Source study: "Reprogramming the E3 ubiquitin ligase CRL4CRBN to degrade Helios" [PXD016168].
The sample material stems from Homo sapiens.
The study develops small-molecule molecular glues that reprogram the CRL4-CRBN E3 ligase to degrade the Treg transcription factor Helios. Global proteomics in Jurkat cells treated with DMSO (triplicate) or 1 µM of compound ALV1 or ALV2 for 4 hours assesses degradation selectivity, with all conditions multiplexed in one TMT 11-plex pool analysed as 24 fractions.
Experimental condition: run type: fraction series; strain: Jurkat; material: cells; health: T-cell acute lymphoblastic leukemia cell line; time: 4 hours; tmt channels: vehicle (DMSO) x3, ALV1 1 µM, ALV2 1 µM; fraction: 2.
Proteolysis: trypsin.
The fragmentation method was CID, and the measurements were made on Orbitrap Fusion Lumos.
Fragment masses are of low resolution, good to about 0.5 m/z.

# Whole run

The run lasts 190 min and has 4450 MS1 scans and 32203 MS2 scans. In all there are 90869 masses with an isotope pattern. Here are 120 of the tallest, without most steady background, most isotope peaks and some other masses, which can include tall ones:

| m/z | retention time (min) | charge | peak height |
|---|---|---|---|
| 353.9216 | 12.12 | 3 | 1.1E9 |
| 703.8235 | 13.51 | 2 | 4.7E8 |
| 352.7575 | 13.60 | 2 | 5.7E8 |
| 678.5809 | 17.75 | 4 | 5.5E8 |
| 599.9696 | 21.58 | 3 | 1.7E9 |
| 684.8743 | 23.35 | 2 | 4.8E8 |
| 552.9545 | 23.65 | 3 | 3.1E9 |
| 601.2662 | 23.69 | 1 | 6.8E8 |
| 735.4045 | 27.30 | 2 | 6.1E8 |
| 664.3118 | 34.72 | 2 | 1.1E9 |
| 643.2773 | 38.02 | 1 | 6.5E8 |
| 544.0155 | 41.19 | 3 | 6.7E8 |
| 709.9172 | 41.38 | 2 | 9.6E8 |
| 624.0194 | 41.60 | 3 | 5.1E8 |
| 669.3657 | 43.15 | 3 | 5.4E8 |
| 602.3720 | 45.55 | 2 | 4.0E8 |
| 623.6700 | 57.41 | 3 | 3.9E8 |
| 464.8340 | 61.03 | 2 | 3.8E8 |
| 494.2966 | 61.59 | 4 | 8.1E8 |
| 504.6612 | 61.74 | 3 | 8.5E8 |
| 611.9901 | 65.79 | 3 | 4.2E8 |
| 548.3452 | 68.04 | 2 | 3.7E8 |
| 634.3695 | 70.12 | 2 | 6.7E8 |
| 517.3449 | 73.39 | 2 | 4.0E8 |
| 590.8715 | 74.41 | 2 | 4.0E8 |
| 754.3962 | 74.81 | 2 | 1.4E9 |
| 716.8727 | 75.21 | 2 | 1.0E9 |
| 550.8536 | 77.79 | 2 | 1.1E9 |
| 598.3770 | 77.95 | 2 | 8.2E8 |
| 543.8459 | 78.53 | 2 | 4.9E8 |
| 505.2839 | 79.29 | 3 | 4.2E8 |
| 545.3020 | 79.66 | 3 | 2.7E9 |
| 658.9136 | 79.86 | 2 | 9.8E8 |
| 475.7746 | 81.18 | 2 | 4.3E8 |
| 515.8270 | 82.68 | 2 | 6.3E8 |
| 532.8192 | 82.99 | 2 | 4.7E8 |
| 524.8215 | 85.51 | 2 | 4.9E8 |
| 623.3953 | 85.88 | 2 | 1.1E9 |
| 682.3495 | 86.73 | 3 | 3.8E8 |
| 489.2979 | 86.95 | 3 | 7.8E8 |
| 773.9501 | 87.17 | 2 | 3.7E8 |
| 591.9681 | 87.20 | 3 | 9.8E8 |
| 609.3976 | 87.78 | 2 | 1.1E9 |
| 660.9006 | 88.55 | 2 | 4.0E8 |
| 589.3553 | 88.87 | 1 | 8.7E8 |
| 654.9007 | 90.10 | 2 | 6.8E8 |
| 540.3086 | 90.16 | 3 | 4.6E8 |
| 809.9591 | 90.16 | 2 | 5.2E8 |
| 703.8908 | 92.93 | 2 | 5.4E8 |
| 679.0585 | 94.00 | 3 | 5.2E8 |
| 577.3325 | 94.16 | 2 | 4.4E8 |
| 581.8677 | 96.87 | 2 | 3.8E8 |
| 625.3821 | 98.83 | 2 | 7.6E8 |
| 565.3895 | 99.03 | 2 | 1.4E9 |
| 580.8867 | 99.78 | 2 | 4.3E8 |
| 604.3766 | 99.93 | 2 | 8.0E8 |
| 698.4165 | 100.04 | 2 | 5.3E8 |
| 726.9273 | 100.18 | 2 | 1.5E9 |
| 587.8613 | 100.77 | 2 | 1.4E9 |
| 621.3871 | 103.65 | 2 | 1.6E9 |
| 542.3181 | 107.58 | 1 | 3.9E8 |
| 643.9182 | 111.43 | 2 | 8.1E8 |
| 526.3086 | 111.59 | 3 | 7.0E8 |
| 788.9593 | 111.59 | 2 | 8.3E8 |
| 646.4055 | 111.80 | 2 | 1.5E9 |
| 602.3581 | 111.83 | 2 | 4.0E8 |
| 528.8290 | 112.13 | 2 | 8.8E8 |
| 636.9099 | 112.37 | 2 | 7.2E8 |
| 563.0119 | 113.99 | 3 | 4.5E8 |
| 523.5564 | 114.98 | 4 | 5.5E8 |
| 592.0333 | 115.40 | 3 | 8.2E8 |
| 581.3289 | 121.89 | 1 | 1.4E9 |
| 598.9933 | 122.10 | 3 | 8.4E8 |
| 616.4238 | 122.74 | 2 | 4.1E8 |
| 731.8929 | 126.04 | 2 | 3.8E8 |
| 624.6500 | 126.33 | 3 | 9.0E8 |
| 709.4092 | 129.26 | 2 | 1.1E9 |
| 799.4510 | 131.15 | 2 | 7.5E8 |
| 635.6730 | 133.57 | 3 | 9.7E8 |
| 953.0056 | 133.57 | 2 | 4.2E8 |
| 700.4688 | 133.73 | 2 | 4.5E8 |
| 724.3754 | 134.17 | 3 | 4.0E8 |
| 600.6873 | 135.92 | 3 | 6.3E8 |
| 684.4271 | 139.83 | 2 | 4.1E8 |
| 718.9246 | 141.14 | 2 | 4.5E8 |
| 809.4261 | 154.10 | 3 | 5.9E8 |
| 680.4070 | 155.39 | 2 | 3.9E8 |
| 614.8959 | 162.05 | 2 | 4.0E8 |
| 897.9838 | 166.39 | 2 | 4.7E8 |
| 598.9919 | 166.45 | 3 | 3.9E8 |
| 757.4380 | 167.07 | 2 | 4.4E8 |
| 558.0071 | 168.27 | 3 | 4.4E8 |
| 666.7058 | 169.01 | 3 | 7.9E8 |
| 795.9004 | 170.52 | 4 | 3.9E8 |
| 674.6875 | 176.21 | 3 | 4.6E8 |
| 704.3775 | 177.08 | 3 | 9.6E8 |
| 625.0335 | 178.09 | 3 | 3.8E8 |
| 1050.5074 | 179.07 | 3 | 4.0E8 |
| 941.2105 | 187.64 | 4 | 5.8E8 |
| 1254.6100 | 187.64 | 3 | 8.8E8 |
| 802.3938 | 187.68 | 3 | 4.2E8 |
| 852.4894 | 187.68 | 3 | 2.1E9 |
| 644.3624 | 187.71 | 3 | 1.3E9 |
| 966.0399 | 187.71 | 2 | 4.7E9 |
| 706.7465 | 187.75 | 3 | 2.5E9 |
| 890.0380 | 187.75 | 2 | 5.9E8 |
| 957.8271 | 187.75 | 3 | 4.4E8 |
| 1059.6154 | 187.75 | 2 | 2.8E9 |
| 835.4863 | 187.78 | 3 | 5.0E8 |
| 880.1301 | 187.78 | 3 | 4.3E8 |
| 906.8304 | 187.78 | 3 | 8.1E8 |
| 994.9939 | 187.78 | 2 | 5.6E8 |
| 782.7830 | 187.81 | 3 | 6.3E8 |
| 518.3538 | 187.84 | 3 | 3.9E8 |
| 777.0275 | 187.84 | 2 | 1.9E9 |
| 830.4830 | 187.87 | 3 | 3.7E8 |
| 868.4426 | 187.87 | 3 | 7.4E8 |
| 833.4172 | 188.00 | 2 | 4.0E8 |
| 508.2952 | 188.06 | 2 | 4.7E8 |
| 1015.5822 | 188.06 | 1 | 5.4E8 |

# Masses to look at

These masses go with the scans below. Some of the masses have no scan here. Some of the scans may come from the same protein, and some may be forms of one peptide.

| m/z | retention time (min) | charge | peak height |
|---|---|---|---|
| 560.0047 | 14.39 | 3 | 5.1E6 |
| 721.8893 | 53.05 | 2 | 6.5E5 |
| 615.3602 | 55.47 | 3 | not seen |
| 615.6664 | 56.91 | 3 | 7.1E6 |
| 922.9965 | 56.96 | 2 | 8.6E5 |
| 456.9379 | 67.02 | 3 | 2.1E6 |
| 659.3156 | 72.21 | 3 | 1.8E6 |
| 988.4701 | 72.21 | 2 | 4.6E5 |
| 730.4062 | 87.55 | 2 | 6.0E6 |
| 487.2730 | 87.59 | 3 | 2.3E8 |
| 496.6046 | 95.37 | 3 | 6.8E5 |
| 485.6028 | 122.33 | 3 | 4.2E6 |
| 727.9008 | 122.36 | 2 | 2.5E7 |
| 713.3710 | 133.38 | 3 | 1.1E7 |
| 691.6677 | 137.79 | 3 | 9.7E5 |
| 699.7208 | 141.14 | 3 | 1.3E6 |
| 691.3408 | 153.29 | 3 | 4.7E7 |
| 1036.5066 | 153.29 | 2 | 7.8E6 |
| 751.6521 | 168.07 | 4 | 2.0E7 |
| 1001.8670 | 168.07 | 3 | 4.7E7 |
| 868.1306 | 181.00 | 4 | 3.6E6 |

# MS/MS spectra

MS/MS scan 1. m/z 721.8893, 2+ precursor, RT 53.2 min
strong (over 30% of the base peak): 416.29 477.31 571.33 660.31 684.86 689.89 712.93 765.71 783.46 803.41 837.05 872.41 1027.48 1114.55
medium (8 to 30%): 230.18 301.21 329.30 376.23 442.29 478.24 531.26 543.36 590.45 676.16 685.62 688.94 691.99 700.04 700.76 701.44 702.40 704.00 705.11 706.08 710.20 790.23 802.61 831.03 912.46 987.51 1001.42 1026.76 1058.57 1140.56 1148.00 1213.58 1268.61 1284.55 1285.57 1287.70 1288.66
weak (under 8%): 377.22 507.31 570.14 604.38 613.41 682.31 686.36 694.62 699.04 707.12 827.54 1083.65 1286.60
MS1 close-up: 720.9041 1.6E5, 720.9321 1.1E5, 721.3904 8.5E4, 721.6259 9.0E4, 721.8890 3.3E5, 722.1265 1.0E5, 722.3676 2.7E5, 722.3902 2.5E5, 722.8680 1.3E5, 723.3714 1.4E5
Ranking:
1. [TMT6plex]-VLEPDEDLQR (confident)
From: Splicing factor Cactin (CACTIN, Q8WUQ7)
Peak labels:
301.21,a1
329.30,b1
416.29,y3
442.29,b2
531.26,y4
543.36,a3
571.33,b3
660.31,y5
712.93,parent-H2O^2+
783.46,b5
872.41,y7
912.46,b6
1001.42,y8
1027.48,b7
1114.55,y9
1140.56,b8
1268.61,b9

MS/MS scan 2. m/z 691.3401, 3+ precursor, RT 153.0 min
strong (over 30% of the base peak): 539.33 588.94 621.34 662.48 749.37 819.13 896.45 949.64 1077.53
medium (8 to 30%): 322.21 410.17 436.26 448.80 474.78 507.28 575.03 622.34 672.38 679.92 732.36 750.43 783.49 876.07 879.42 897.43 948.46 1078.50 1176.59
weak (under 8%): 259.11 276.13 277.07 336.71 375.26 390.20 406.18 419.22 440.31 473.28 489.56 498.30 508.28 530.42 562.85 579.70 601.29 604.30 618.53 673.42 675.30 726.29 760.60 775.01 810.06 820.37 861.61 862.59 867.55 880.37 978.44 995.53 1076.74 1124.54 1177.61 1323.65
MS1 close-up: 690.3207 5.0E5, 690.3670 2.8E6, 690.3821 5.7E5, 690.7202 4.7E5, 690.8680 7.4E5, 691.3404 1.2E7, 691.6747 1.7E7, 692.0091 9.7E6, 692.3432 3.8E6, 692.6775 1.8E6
Ranking:
1. [TMT6plex]-NEQAFEEVFQNANFR (confident)
From: Replication protein A 70 kDa DNA-binding subunit (RPA1, P27694)
Peak labels:
322.21,y2
375.26,y6^2+
410.17,b5^2+
419.22,y3-NH3
436.26,y3
448.80,y7^2+
473.28,b2
474.78,b6^2+
498.30,y8^2+
507.28,y4
508.28,y4 M+1
530.42,b7-H2O^2+
539.33,b7^2+
562.85,y9^2+
588.94,b8^2+
601.29,b3
604.30,y5-NH3
621.34,y5
622.34,y5 M+1
662.48,b9^2+
672.38,b4
673.42,b4 M+1
726.29,b10^2+
732.36,y6-NH3
749.37,y6
750.43,y6 M+1
783.49,b11^2+
810.06,b12-H2O^2+
819.13,b12^2+
876.07,b13^2+
879.42,y7-NH3
880.37,y7-NH3 M+1
896.45,y7
897.43,y7 M+1
948.46,b6
949.64,b14^2+
995.53,y8
1077.53,b7
1078.50,b7 M+1
1124.54,y9
1176.59,b8
1177.61,b8 M+1
1323.65,b9

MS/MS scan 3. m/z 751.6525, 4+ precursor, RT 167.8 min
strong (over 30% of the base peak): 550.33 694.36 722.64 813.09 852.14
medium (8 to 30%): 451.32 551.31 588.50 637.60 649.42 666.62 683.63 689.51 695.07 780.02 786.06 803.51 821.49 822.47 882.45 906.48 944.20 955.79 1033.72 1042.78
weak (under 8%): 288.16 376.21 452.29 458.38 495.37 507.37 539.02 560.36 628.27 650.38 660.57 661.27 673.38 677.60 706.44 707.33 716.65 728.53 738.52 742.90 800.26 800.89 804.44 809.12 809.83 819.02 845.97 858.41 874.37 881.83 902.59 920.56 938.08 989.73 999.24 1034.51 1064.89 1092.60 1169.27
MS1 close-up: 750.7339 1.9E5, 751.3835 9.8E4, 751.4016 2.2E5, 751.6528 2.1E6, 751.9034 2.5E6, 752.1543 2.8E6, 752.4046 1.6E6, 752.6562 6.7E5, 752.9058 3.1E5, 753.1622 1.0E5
Ranking:
1. [TMT6plex]-SENLGQGDK[TMT6plex]PDYFSSVATVVYLR (confident)
From: Replication protein A 70 kDa DNA-binding subunit (RPA1, P27694)
Peak labels:
288.16,y2
451.32,y3
452.29,y3 M+1
550.33,y4
551.31,y4 M+1
560.36,b3
649.42,y5
650.38,y5 M+1
673.38,b4
694.36,b9^2+
803.51,y7-H2O
821.49,y7
822.47,y7 M+1
858.41,b6
882.45,b12^2+
902.59,y8-H2O
920.56,y8
955.79,b13^2+
999.24,b14^2+
1033.72,b15-H2O^2+
1042.78,b15^2+

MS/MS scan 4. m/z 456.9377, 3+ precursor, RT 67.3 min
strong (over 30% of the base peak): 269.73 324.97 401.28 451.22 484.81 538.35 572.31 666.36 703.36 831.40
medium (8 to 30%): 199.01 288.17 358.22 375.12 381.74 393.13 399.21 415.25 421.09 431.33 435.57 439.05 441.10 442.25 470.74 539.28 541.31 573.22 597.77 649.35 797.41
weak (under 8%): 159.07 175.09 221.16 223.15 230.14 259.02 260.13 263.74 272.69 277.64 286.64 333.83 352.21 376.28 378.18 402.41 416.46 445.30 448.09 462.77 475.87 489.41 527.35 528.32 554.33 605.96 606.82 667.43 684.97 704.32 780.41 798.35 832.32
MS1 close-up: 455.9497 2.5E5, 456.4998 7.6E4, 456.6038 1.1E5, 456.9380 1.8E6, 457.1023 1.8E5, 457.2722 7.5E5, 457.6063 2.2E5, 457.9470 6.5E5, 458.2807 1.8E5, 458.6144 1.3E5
Ranking:
1. [TMT6plex]-QTLMQHILR (confident)
From: E3 ubiquitin-protein ligase UBR5 (UBR5, O95071)
Peak labels:
175.09,y1
269.73,y4^2+
288.17,y2
333.83,y5^2+
352.21,b4^2+
358.22,b1
399.21,y6^2+
401.28,y3
402.41,y3 M+1
431.33,a2
451.22,parent-H2O^3+
484.81,b6^2+
538.35,y4
539.28,y4 M+1
541.31,b7^2+
554.33,b3-H2O
572.31,b3
573.22,b3 M+1
597.77,b8^2+
649.35,y5-NH3
666.36,y5
667.43,y5 M+1
703.36,b4
704.32,b4 M+1
780.41,y6-NH3
797.41,y6
798.35,y6 M+1
831.40,b5
832.32,b5 M+1

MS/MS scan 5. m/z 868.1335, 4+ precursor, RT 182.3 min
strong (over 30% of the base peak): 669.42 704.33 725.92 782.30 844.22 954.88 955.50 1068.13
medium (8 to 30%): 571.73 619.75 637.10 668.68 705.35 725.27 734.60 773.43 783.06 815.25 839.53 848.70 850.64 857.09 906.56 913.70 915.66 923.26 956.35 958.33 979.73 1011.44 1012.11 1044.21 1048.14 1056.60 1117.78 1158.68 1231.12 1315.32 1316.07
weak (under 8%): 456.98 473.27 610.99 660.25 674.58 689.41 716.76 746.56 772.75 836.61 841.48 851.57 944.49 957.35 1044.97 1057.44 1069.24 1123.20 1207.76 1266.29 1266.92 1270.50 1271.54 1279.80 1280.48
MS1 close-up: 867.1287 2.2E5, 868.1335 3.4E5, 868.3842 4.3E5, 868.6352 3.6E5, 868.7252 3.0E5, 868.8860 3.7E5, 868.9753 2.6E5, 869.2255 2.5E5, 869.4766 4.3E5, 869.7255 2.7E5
Ranking:
1. [TMT6plex]-QDS[Phospho]DSDVVDIEEAEHDFMGEAHPVVFSR (tentative)
2. [TMT6plex]-QDSDS[Phospho]DVVDIEEAEHDFMGEAHPVVFSR (doubtful)
The fragments leave the site open.
From: Calmodulin-regulated spectrin-associated protein 1 (CAMSAP1, Q5T5Y3), if the peptide is right
Peak labels for the leading candidate:
456.98,y8^2+
473.27,b2
704.33,y6
705.35,y6 M+1
746.56,y13^2+
815.25,y14^2+
841.48,y7
857.09,b13^2+
955.50,b23^3+ or b24-H3PO4^3+
958.33,b7-H3PO4
979.73,y17^2+
1044.21,y18^2+
1056.60,b7
1207.76,y21^2+
1266.29,b21-H3PO4^2+
1270.50,b9
1271.54,b9 M+1
1279.80,b20^2+
1315.32,b21^2+

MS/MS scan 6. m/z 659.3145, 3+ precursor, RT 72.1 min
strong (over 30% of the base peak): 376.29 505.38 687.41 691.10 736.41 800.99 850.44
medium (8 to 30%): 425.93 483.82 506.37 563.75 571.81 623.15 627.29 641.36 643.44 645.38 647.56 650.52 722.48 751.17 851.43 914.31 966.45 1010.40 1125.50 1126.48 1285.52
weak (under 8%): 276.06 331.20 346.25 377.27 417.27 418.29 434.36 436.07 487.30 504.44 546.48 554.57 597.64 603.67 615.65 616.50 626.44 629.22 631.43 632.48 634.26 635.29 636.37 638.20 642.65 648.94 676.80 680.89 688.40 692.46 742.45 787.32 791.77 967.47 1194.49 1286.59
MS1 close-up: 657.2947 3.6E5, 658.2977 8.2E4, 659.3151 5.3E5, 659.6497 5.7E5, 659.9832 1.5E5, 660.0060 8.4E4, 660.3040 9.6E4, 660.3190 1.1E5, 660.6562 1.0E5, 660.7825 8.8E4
Ranking:
1. [TMT6plex]-TSPTAYC[Carbamidomethyl]DC[Carbamidomethyl]WEK[TMT6plex] (confident)
From: E3 ubiquitin-protein ligase UBR5 (UBR5, O95071)
Peak labels:
331.20,b1
346.25,y3^2+
376.29,y1
377.27,y1 M+1
418.29,b2
425.93,b6^2+
483.82,y5^2+
505.38,y2
506.37,y2 M+1
563.75,y6^2+ or b8^2+
634.26,b9-H2O^2+
643.44,b9^2+
645.38,y7^2+
680.89,y8^2+
687.41,b5
688.40,b5 M+1
722.48,y9-H2O^2+
736.41,b10^2+
791.77,b11-H2O^2+
800.99,b11^2+
850.44,b6
851.43,y4
966.45,y5
967.47,y5 M+1
1010.40,b7
1125.50,b8
1285.52,b9
1286.59,b9 M+1

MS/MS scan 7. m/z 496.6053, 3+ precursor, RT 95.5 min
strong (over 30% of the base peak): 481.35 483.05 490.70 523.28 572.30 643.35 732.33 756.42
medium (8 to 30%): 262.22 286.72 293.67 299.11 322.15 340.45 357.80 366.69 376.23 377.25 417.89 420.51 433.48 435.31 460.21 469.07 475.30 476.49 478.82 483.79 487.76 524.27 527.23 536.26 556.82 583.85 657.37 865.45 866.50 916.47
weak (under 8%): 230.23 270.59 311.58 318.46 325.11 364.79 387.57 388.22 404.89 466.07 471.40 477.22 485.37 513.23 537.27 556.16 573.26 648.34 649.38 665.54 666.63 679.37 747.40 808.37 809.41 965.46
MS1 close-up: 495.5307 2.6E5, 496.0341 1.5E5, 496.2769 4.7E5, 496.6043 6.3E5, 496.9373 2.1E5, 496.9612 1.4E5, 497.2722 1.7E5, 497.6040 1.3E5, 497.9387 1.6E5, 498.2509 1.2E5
Ranking:
1. [TMT6plex]-LQS[Formyl]GIC[Carbamidomethyl]HLFR (fairly confident)
From: Aspartate--tRNA ligase, cytoplasmic (DARS1, P14868)
Peak labels:
286.72,y4^2+
322.15,y2
366.69,y5^2+
435.31,y3
471.40,b2
490.70,parent-H2O^3+
527.23,b7^2+
572.30,y4
583.85,b8^2+
643.35,b4
648.34,b9-H2O^2+
657.37,b9^2+
732.33,y5
756.42,b5
916.47,b6

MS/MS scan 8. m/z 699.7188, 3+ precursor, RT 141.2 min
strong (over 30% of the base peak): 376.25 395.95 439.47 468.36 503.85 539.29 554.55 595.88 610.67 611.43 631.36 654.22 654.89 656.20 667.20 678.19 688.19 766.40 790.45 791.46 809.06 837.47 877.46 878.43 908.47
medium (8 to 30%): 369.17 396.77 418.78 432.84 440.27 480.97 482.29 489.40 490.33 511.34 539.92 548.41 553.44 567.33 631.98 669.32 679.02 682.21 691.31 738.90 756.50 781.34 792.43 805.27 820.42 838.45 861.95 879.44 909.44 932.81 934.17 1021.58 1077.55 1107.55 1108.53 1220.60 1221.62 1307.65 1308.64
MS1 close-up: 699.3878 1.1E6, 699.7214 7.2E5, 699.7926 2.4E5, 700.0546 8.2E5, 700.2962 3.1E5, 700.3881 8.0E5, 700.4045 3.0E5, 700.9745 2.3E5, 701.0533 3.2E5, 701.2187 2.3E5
Ranking: no peptide assigned

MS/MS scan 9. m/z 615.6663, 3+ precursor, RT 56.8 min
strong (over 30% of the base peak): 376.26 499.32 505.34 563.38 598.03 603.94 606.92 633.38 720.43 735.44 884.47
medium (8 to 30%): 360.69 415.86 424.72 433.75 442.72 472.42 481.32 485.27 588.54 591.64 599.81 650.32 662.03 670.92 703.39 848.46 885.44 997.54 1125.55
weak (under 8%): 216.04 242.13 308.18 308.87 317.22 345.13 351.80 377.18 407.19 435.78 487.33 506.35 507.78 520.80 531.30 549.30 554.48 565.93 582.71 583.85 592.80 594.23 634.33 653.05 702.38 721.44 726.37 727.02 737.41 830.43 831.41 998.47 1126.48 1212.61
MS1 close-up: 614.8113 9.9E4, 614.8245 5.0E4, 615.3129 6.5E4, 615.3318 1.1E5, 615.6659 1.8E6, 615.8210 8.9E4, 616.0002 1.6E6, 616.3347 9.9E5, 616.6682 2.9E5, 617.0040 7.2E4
Ranking:
1. [TMT6plex]-YGISSM[Oxidation]IQSQEK[TMT6plex] (confident)
From: Aspartate--tRNA ligase, cytoplasmic (DARS1, P14868)
Peak labels:
317.22,y3^2+
360.69,y4^2+
376.26,y1
377.18,y1 M+1
424.72,y5^2+
433.75,b6-H2O^2+
442.72,b6^2+
472.42,y6-H2O^2+
481.32,y6^2+
487.33,y2-H2O
499.32,b7^2+
505.34,y2
506.35,y2 M+1
563.38,b3 or b8^2+
598.03,b9-H2O^2+ or y8^2+
606.92,b9^2+
633.38,y3
634.33,y3 M+1
650.32,b4
662.03,b10-H2O^2+
670.92,b10^2+
702.38,y4-H2O
703.39,y4-NH3
720.43,y4
721.44,y4 M+1
735.44,b11^2+
737.41,b5
830.43,y5-H2O
848.46,y5
884.47,b6
885.44,b6 M+1
997.54,b7
998.47,b7 M+1
1125.55,b8
1126.48,b8 M+1
1212.61,b9

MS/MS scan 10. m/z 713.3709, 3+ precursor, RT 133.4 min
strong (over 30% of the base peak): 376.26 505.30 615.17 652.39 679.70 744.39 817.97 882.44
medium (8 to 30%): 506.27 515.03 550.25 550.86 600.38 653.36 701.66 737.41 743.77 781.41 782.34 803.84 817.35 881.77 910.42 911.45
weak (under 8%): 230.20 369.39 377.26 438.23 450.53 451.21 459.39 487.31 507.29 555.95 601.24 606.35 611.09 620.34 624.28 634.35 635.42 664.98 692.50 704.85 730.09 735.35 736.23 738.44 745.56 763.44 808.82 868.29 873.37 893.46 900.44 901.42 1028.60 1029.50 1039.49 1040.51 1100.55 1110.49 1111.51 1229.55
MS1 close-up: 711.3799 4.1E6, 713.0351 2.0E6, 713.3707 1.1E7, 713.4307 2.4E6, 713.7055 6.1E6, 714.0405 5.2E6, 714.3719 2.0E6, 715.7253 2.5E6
Ranking:
1. [TMT6plex]-HAWLYQAEEEFEK[TMT6plex] (confident)
From: Splicing factor ESS-2 homolog (ESS2, Q96DF8)
Peak labels:
369.39,b4^2+
376.26,y1
377.26,y1 M+1
438.23,b2
487.31,y2-H2O
505.30,y2
506.27,y2 M+1
515.03,b6^2+
550.25,b7^2+
555.95,y7^2+
615.17,b8^2+
624.28,b3
634.35,y3-H2O
652.39,y3
653.36,y3 M+1
679.70,b9^2+
701.66,y9^2+
737.41,b4
743.77,b10^2+
763.44,y4-H2O
781.41,y4
817.35,b11^2+
881.77,b12^2+
893.46,y5-NH3
900.44,b5
910.42,y5
911.45,y5 M+1
1028.60,b6
1039.49,y6
1110.49,y7
1111.51,y7 M+1

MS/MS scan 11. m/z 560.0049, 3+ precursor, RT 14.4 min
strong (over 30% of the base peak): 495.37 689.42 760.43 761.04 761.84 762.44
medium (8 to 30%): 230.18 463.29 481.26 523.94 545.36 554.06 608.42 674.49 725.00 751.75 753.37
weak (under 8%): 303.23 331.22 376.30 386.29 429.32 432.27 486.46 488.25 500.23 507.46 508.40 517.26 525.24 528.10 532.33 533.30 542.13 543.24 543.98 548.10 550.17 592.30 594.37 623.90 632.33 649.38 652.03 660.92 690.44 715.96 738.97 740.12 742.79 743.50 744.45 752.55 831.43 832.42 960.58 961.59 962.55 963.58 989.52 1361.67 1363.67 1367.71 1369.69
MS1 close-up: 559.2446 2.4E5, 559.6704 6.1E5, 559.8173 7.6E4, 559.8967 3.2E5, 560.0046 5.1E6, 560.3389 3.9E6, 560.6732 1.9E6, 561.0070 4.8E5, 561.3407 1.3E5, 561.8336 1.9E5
Ranking:
1. [TMT6plex]-TTEAK[TMT6plex]PESK[TMT6plex] (confident)
From: E3 ubiquitin-protein ligase UBR5 (UBR5, O95071)
Peak labels:
331.22,b1
376.30,y1
432.27,b2
463.29,y2
495.37,b5^2+
523.94,y5^2+
533.30,a3
543.98,b6^2+
554.06,parent-H2O^3+
608.42,b7^2+
623.90,y7^2+
632.33,b4
652.03,b8^2+
674.49,y8^2+
689.42,y4
690.44,y4 M+1
989.52,b5

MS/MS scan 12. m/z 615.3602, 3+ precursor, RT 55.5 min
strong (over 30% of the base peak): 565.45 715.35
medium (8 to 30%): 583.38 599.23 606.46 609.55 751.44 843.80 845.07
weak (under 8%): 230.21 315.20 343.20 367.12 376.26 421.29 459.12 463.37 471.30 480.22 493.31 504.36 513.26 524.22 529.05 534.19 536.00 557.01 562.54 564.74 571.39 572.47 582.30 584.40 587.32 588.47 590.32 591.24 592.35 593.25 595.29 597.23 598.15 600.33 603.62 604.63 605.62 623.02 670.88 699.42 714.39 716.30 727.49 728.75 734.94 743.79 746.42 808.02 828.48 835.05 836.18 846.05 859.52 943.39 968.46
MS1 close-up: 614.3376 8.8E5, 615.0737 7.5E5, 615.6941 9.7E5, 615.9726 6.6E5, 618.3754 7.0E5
Ranking:
1. [TMT6plex]-IQEDNRLELQK[TMT6plex] (confident)
From: Splicing factor Cactin (CACTIN, Q8WUQ7)
Peak labels:
343.20,b1
376.26,y1
471.30,b2
493.31,b6^2+
504.36,y2
565.45,y7^2+
582.30,b3-H2O
583.38,b3-NH3
584.40,b3-NH3 M+1
609.55,parent-H2O^3+
623.02,y8^2+
715.35,b4
716.30,b4 M+1
734.94,b10^2+
751.44,y10^2+
859.52,y5

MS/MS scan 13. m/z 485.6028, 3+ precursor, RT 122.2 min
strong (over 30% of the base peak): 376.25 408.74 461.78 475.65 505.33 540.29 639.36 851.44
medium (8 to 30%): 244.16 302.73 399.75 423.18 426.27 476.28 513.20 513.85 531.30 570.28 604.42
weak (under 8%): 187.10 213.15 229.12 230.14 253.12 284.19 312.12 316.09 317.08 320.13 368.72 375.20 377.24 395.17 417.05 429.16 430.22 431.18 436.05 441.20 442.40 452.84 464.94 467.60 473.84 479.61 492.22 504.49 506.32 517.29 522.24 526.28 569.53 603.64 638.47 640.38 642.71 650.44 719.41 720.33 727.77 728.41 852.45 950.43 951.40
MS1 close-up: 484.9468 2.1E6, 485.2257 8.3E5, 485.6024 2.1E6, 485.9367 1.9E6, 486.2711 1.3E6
Ranking:
1. [TMT6plex]-DFFPDVEK[TMT6plex] (confident)
From: Splicing factor ESS-2 homolog (ESS2, Q96DF8)
Peak labels:
302.73,y3^2+
368.72,b4^2+
376.25,y1
377.24,y1 M+1
399.75,y5-H2O^2+
408.74,y5^2+
426.27,b5^2+
475.65,b6^2+
505.33,y2
506.32,y2 M+1
531.30,b7-H2O^2+
540.29,b7^2+
604.42,y3
639.36,b3
640.38,b3 M+1
719.41,y4
720.33,y4 M+1
851.44,b5
852.45,b5 M+1
950.43,b6
951.40,b6 M+1

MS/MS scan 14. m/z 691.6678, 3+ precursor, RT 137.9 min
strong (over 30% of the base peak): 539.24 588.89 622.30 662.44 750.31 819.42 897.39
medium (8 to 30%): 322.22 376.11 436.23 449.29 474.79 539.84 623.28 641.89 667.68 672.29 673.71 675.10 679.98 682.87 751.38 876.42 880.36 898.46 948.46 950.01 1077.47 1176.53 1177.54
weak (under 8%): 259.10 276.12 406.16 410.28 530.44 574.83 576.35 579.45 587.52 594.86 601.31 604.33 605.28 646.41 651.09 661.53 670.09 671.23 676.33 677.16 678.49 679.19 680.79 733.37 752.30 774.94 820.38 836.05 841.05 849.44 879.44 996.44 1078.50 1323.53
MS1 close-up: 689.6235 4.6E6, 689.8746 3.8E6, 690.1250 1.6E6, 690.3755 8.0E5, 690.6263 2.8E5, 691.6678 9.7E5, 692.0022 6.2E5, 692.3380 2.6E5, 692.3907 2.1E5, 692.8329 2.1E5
Relative to scan 2, this peptide measures about 0.98 Da heavier. Recurring here: scan 2's b8^2+, b9, b9^2+, b13^2+, b14^2+, y2, y3 and y7^2+.
Ranking:
1. [TMT6plex]-NEQAFEEVFQN[Deamidated]ANFR (fairly confident)
2. [TMT6plex]-NEQAFEEVFQNAN[Deamidated]FR (doubtful)
The fragments leave the site open.
From: Replication protein A 70 kDa DNA-binding subunit (RPA1, P27694)
Peak labels for the leading candidate:
322.22,y2
376.11,y6^2+
436.23,y3
449.29,y7^2+
474.79,b6^2+
539.24,b7^2+
588.89,b8^2+
601.31,b3
604.33,y5-H2O
605.28,y5-NH3
622.30,y5
623.28,y5 M+1
662.44,b9^2+
672.29,b4
733.37,y6-NH3
750.31,y6
751.38,y6 M+1
774.94,b11-H2O^2+
819.42,b5 or b12^2+
876.42,b13^2+
880.36,y7-NH3
897.39,y7
898.46,y7 M+1
948.46,b6
950.01,b14^2+
996.44,y8
1077.47,b7
1078.50,b7 M+1
1176.53,b8
1177.54,b8 M+1
1323.53,b9

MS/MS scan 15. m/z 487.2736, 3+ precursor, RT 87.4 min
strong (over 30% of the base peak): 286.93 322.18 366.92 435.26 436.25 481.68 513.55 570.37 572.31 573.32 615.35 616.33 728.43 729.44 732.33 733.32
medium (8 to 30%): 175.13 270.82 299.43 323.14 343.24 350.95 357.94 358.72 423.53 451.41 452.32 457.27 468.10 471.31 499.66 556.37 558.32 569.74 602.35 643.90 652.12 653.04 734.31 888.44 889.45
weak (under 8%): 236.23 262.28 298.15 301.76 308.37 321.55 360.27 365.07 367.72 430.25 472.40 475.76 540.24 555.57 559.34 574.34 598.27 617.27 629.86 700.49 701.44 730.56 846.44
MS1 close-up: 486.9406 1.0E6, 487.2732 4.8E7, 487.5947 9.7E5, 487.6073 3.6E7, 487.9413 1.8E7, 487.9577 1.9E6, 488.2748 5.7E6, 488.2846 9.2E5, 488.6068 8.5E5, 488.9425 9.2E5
Relative to scan 7, the neutral mass is about 28.00 Da lighter. The peaks in common include that scan's b2, y2, y3, y4, y4^2+, y5 and y5^2+. Moved by the same mass, divided by the ion's charge: that scan's b4 to 615.35, b5 to 728.43, b6 to 888.44, b7^2+ to 513.55, b8^2+ to 569.74.
Ranking:
1. [TMT6plex]-LQSGIC[Carbamidomethyl]HLFR (confident)
From: Aspartate--tRNA ligase, cytoplasmic (DARS1, P14868)
Peak labels:
175.13,y1
286.93,y4^2+
322.18,y2
343.24,b1
366.92,y5^2+
423.53,y6^2+
435.26,y3
471.31,b2
513.55,b7^2+
540.24,b3-H2O
558.32,b3
569.74,b8^2+
572.31,y4
598.27,b4-NH3
615.35,b4
728.43,b5
732.33,y5
888.44,b6

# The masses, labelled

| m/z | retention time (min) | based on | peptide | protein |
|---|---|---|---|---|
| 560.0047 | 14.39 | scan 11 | [TMT6plex]-TTEAK[TMT6plex]PESK[TMT6plex] | UBR5 |
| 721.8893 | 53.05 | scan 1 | [TMT6plex]-VLEPDEDLQR | CACTIN |
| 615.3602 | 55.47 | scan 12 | [TMT6plex]-IQEDNRLELQK[TMT6plex] | CACTIN |
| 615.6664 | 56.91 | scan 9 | [TMT6plex]-YGISSM[Oxidation]IQSQEK[TMT6plex] | DARS1 |
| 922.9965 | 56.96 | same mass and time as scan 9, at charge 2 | [TMT6plex]-YGISSM[Oxidation]IQSQEK[TMT6plex] | DARS1 |
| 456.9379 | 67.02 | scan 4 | [TMT6plex]-QTLMQHILR | UBR5 |
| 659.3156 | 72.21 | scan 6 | [TMT6plex]-TSPTAYC[Carbamidomethyl]DC[Carbamidomethyl]WEK[TMT6plex] | UBR5 |
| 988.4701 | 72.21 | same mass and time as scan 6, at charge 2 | [TMT6plex]-TSPTAYC[Carbamidomethyl]DC[Carbamidomethyl]WEK[TMT6plex] | UBR5 |
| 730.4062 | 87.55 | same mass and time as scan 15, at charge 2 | [TMT6plex]-LQSGIC[Carbamidomethyl]HLFR | DARS1 |
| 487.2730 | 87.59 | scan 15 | [TMT6plex]-LQSGIC[Carbamidomethyl]HLFR | DARS1 |
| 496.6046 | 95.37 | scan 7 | [TMT6plex]-LQS[Formyl]GIC[Carbamidomethyl]HLFR | DARS1 |
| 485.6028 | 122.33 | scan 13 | [TMT6plex]-DFFPDVEK[TMT6plex] | ESS2 |
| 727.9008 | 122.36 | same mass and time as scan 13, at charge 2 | [TMT6plex]-DFFPDVEK[TMT6plex] | ESS2 |
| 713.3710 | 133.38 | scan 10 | [TMT6plex]-HAWLYQAEEEFEK[TMT6plex] | ESS2 |
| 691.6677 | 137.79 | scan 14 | [TMT6plex]-NEQAFEEVFQN[Deamidated]ANFR (site uncertain) | RPA1 |
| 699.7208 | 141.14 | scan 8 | unlabelled | - |
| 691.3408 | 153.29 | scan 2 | [TMT6plex]-NEQAFEEVFQNANFR | RPA1 |
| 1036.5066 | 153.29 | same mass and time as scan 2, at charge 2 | [TMT6plex]-NEQAFEEVFQNANFR | RPA1 |
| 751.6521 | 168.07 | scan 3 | [TMT6plex]-SENLGQGDK[TMT6plex]PDYFSSVATVVYLR | RPA1 |
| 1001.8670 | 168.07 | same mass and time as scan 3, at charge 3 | [TMT6plex]-SENLGQGDK[TMT6plex]PDYFSSVATVVYLR | RPA1 |
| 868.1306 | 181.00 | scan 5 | [TMT6plex]-QDS[Phospho]DSDVVDIEEAEHDFMGEAHPVVFSR (only a guess) | CAMSAP1, if the peptide is right |

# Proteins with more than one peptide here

- Scans 1 and 12: 2 peptides of Splicing factor Cactin (CACTIN, Q8WUQ7). These scans cover residues 236-246 and 575-584 of its 758 residues.
- Scans 2, 3 and 14: 2 peptides of Replication protein A 70 kDa DNA-binding subunit (RPA1, P27694). These scans cover residues 450-472 and 554-568 of its 616 residues.
- Scans 4, 6 and 11: 3 peptides of E3 ubiquitin-protein ligase UBR5 (UBR5, O95071). These scans cover residues 591-599, 874-882 and 1226-1237 of its 2799 residues.
- Scans 7, 9 and 15: 2 peptides of Aspartate--tRNA ligase, cytoplasmic (DARS1, P14868). These scans cover residues 29-40 and 198-207 of its 501 residues.
- Scans 10 and 13: 2 peptides of Splicing factor ESS-2 homolog (ESS2, Q96DF8). These scans cover residues 54-61 and 178-190 of its 476 residues.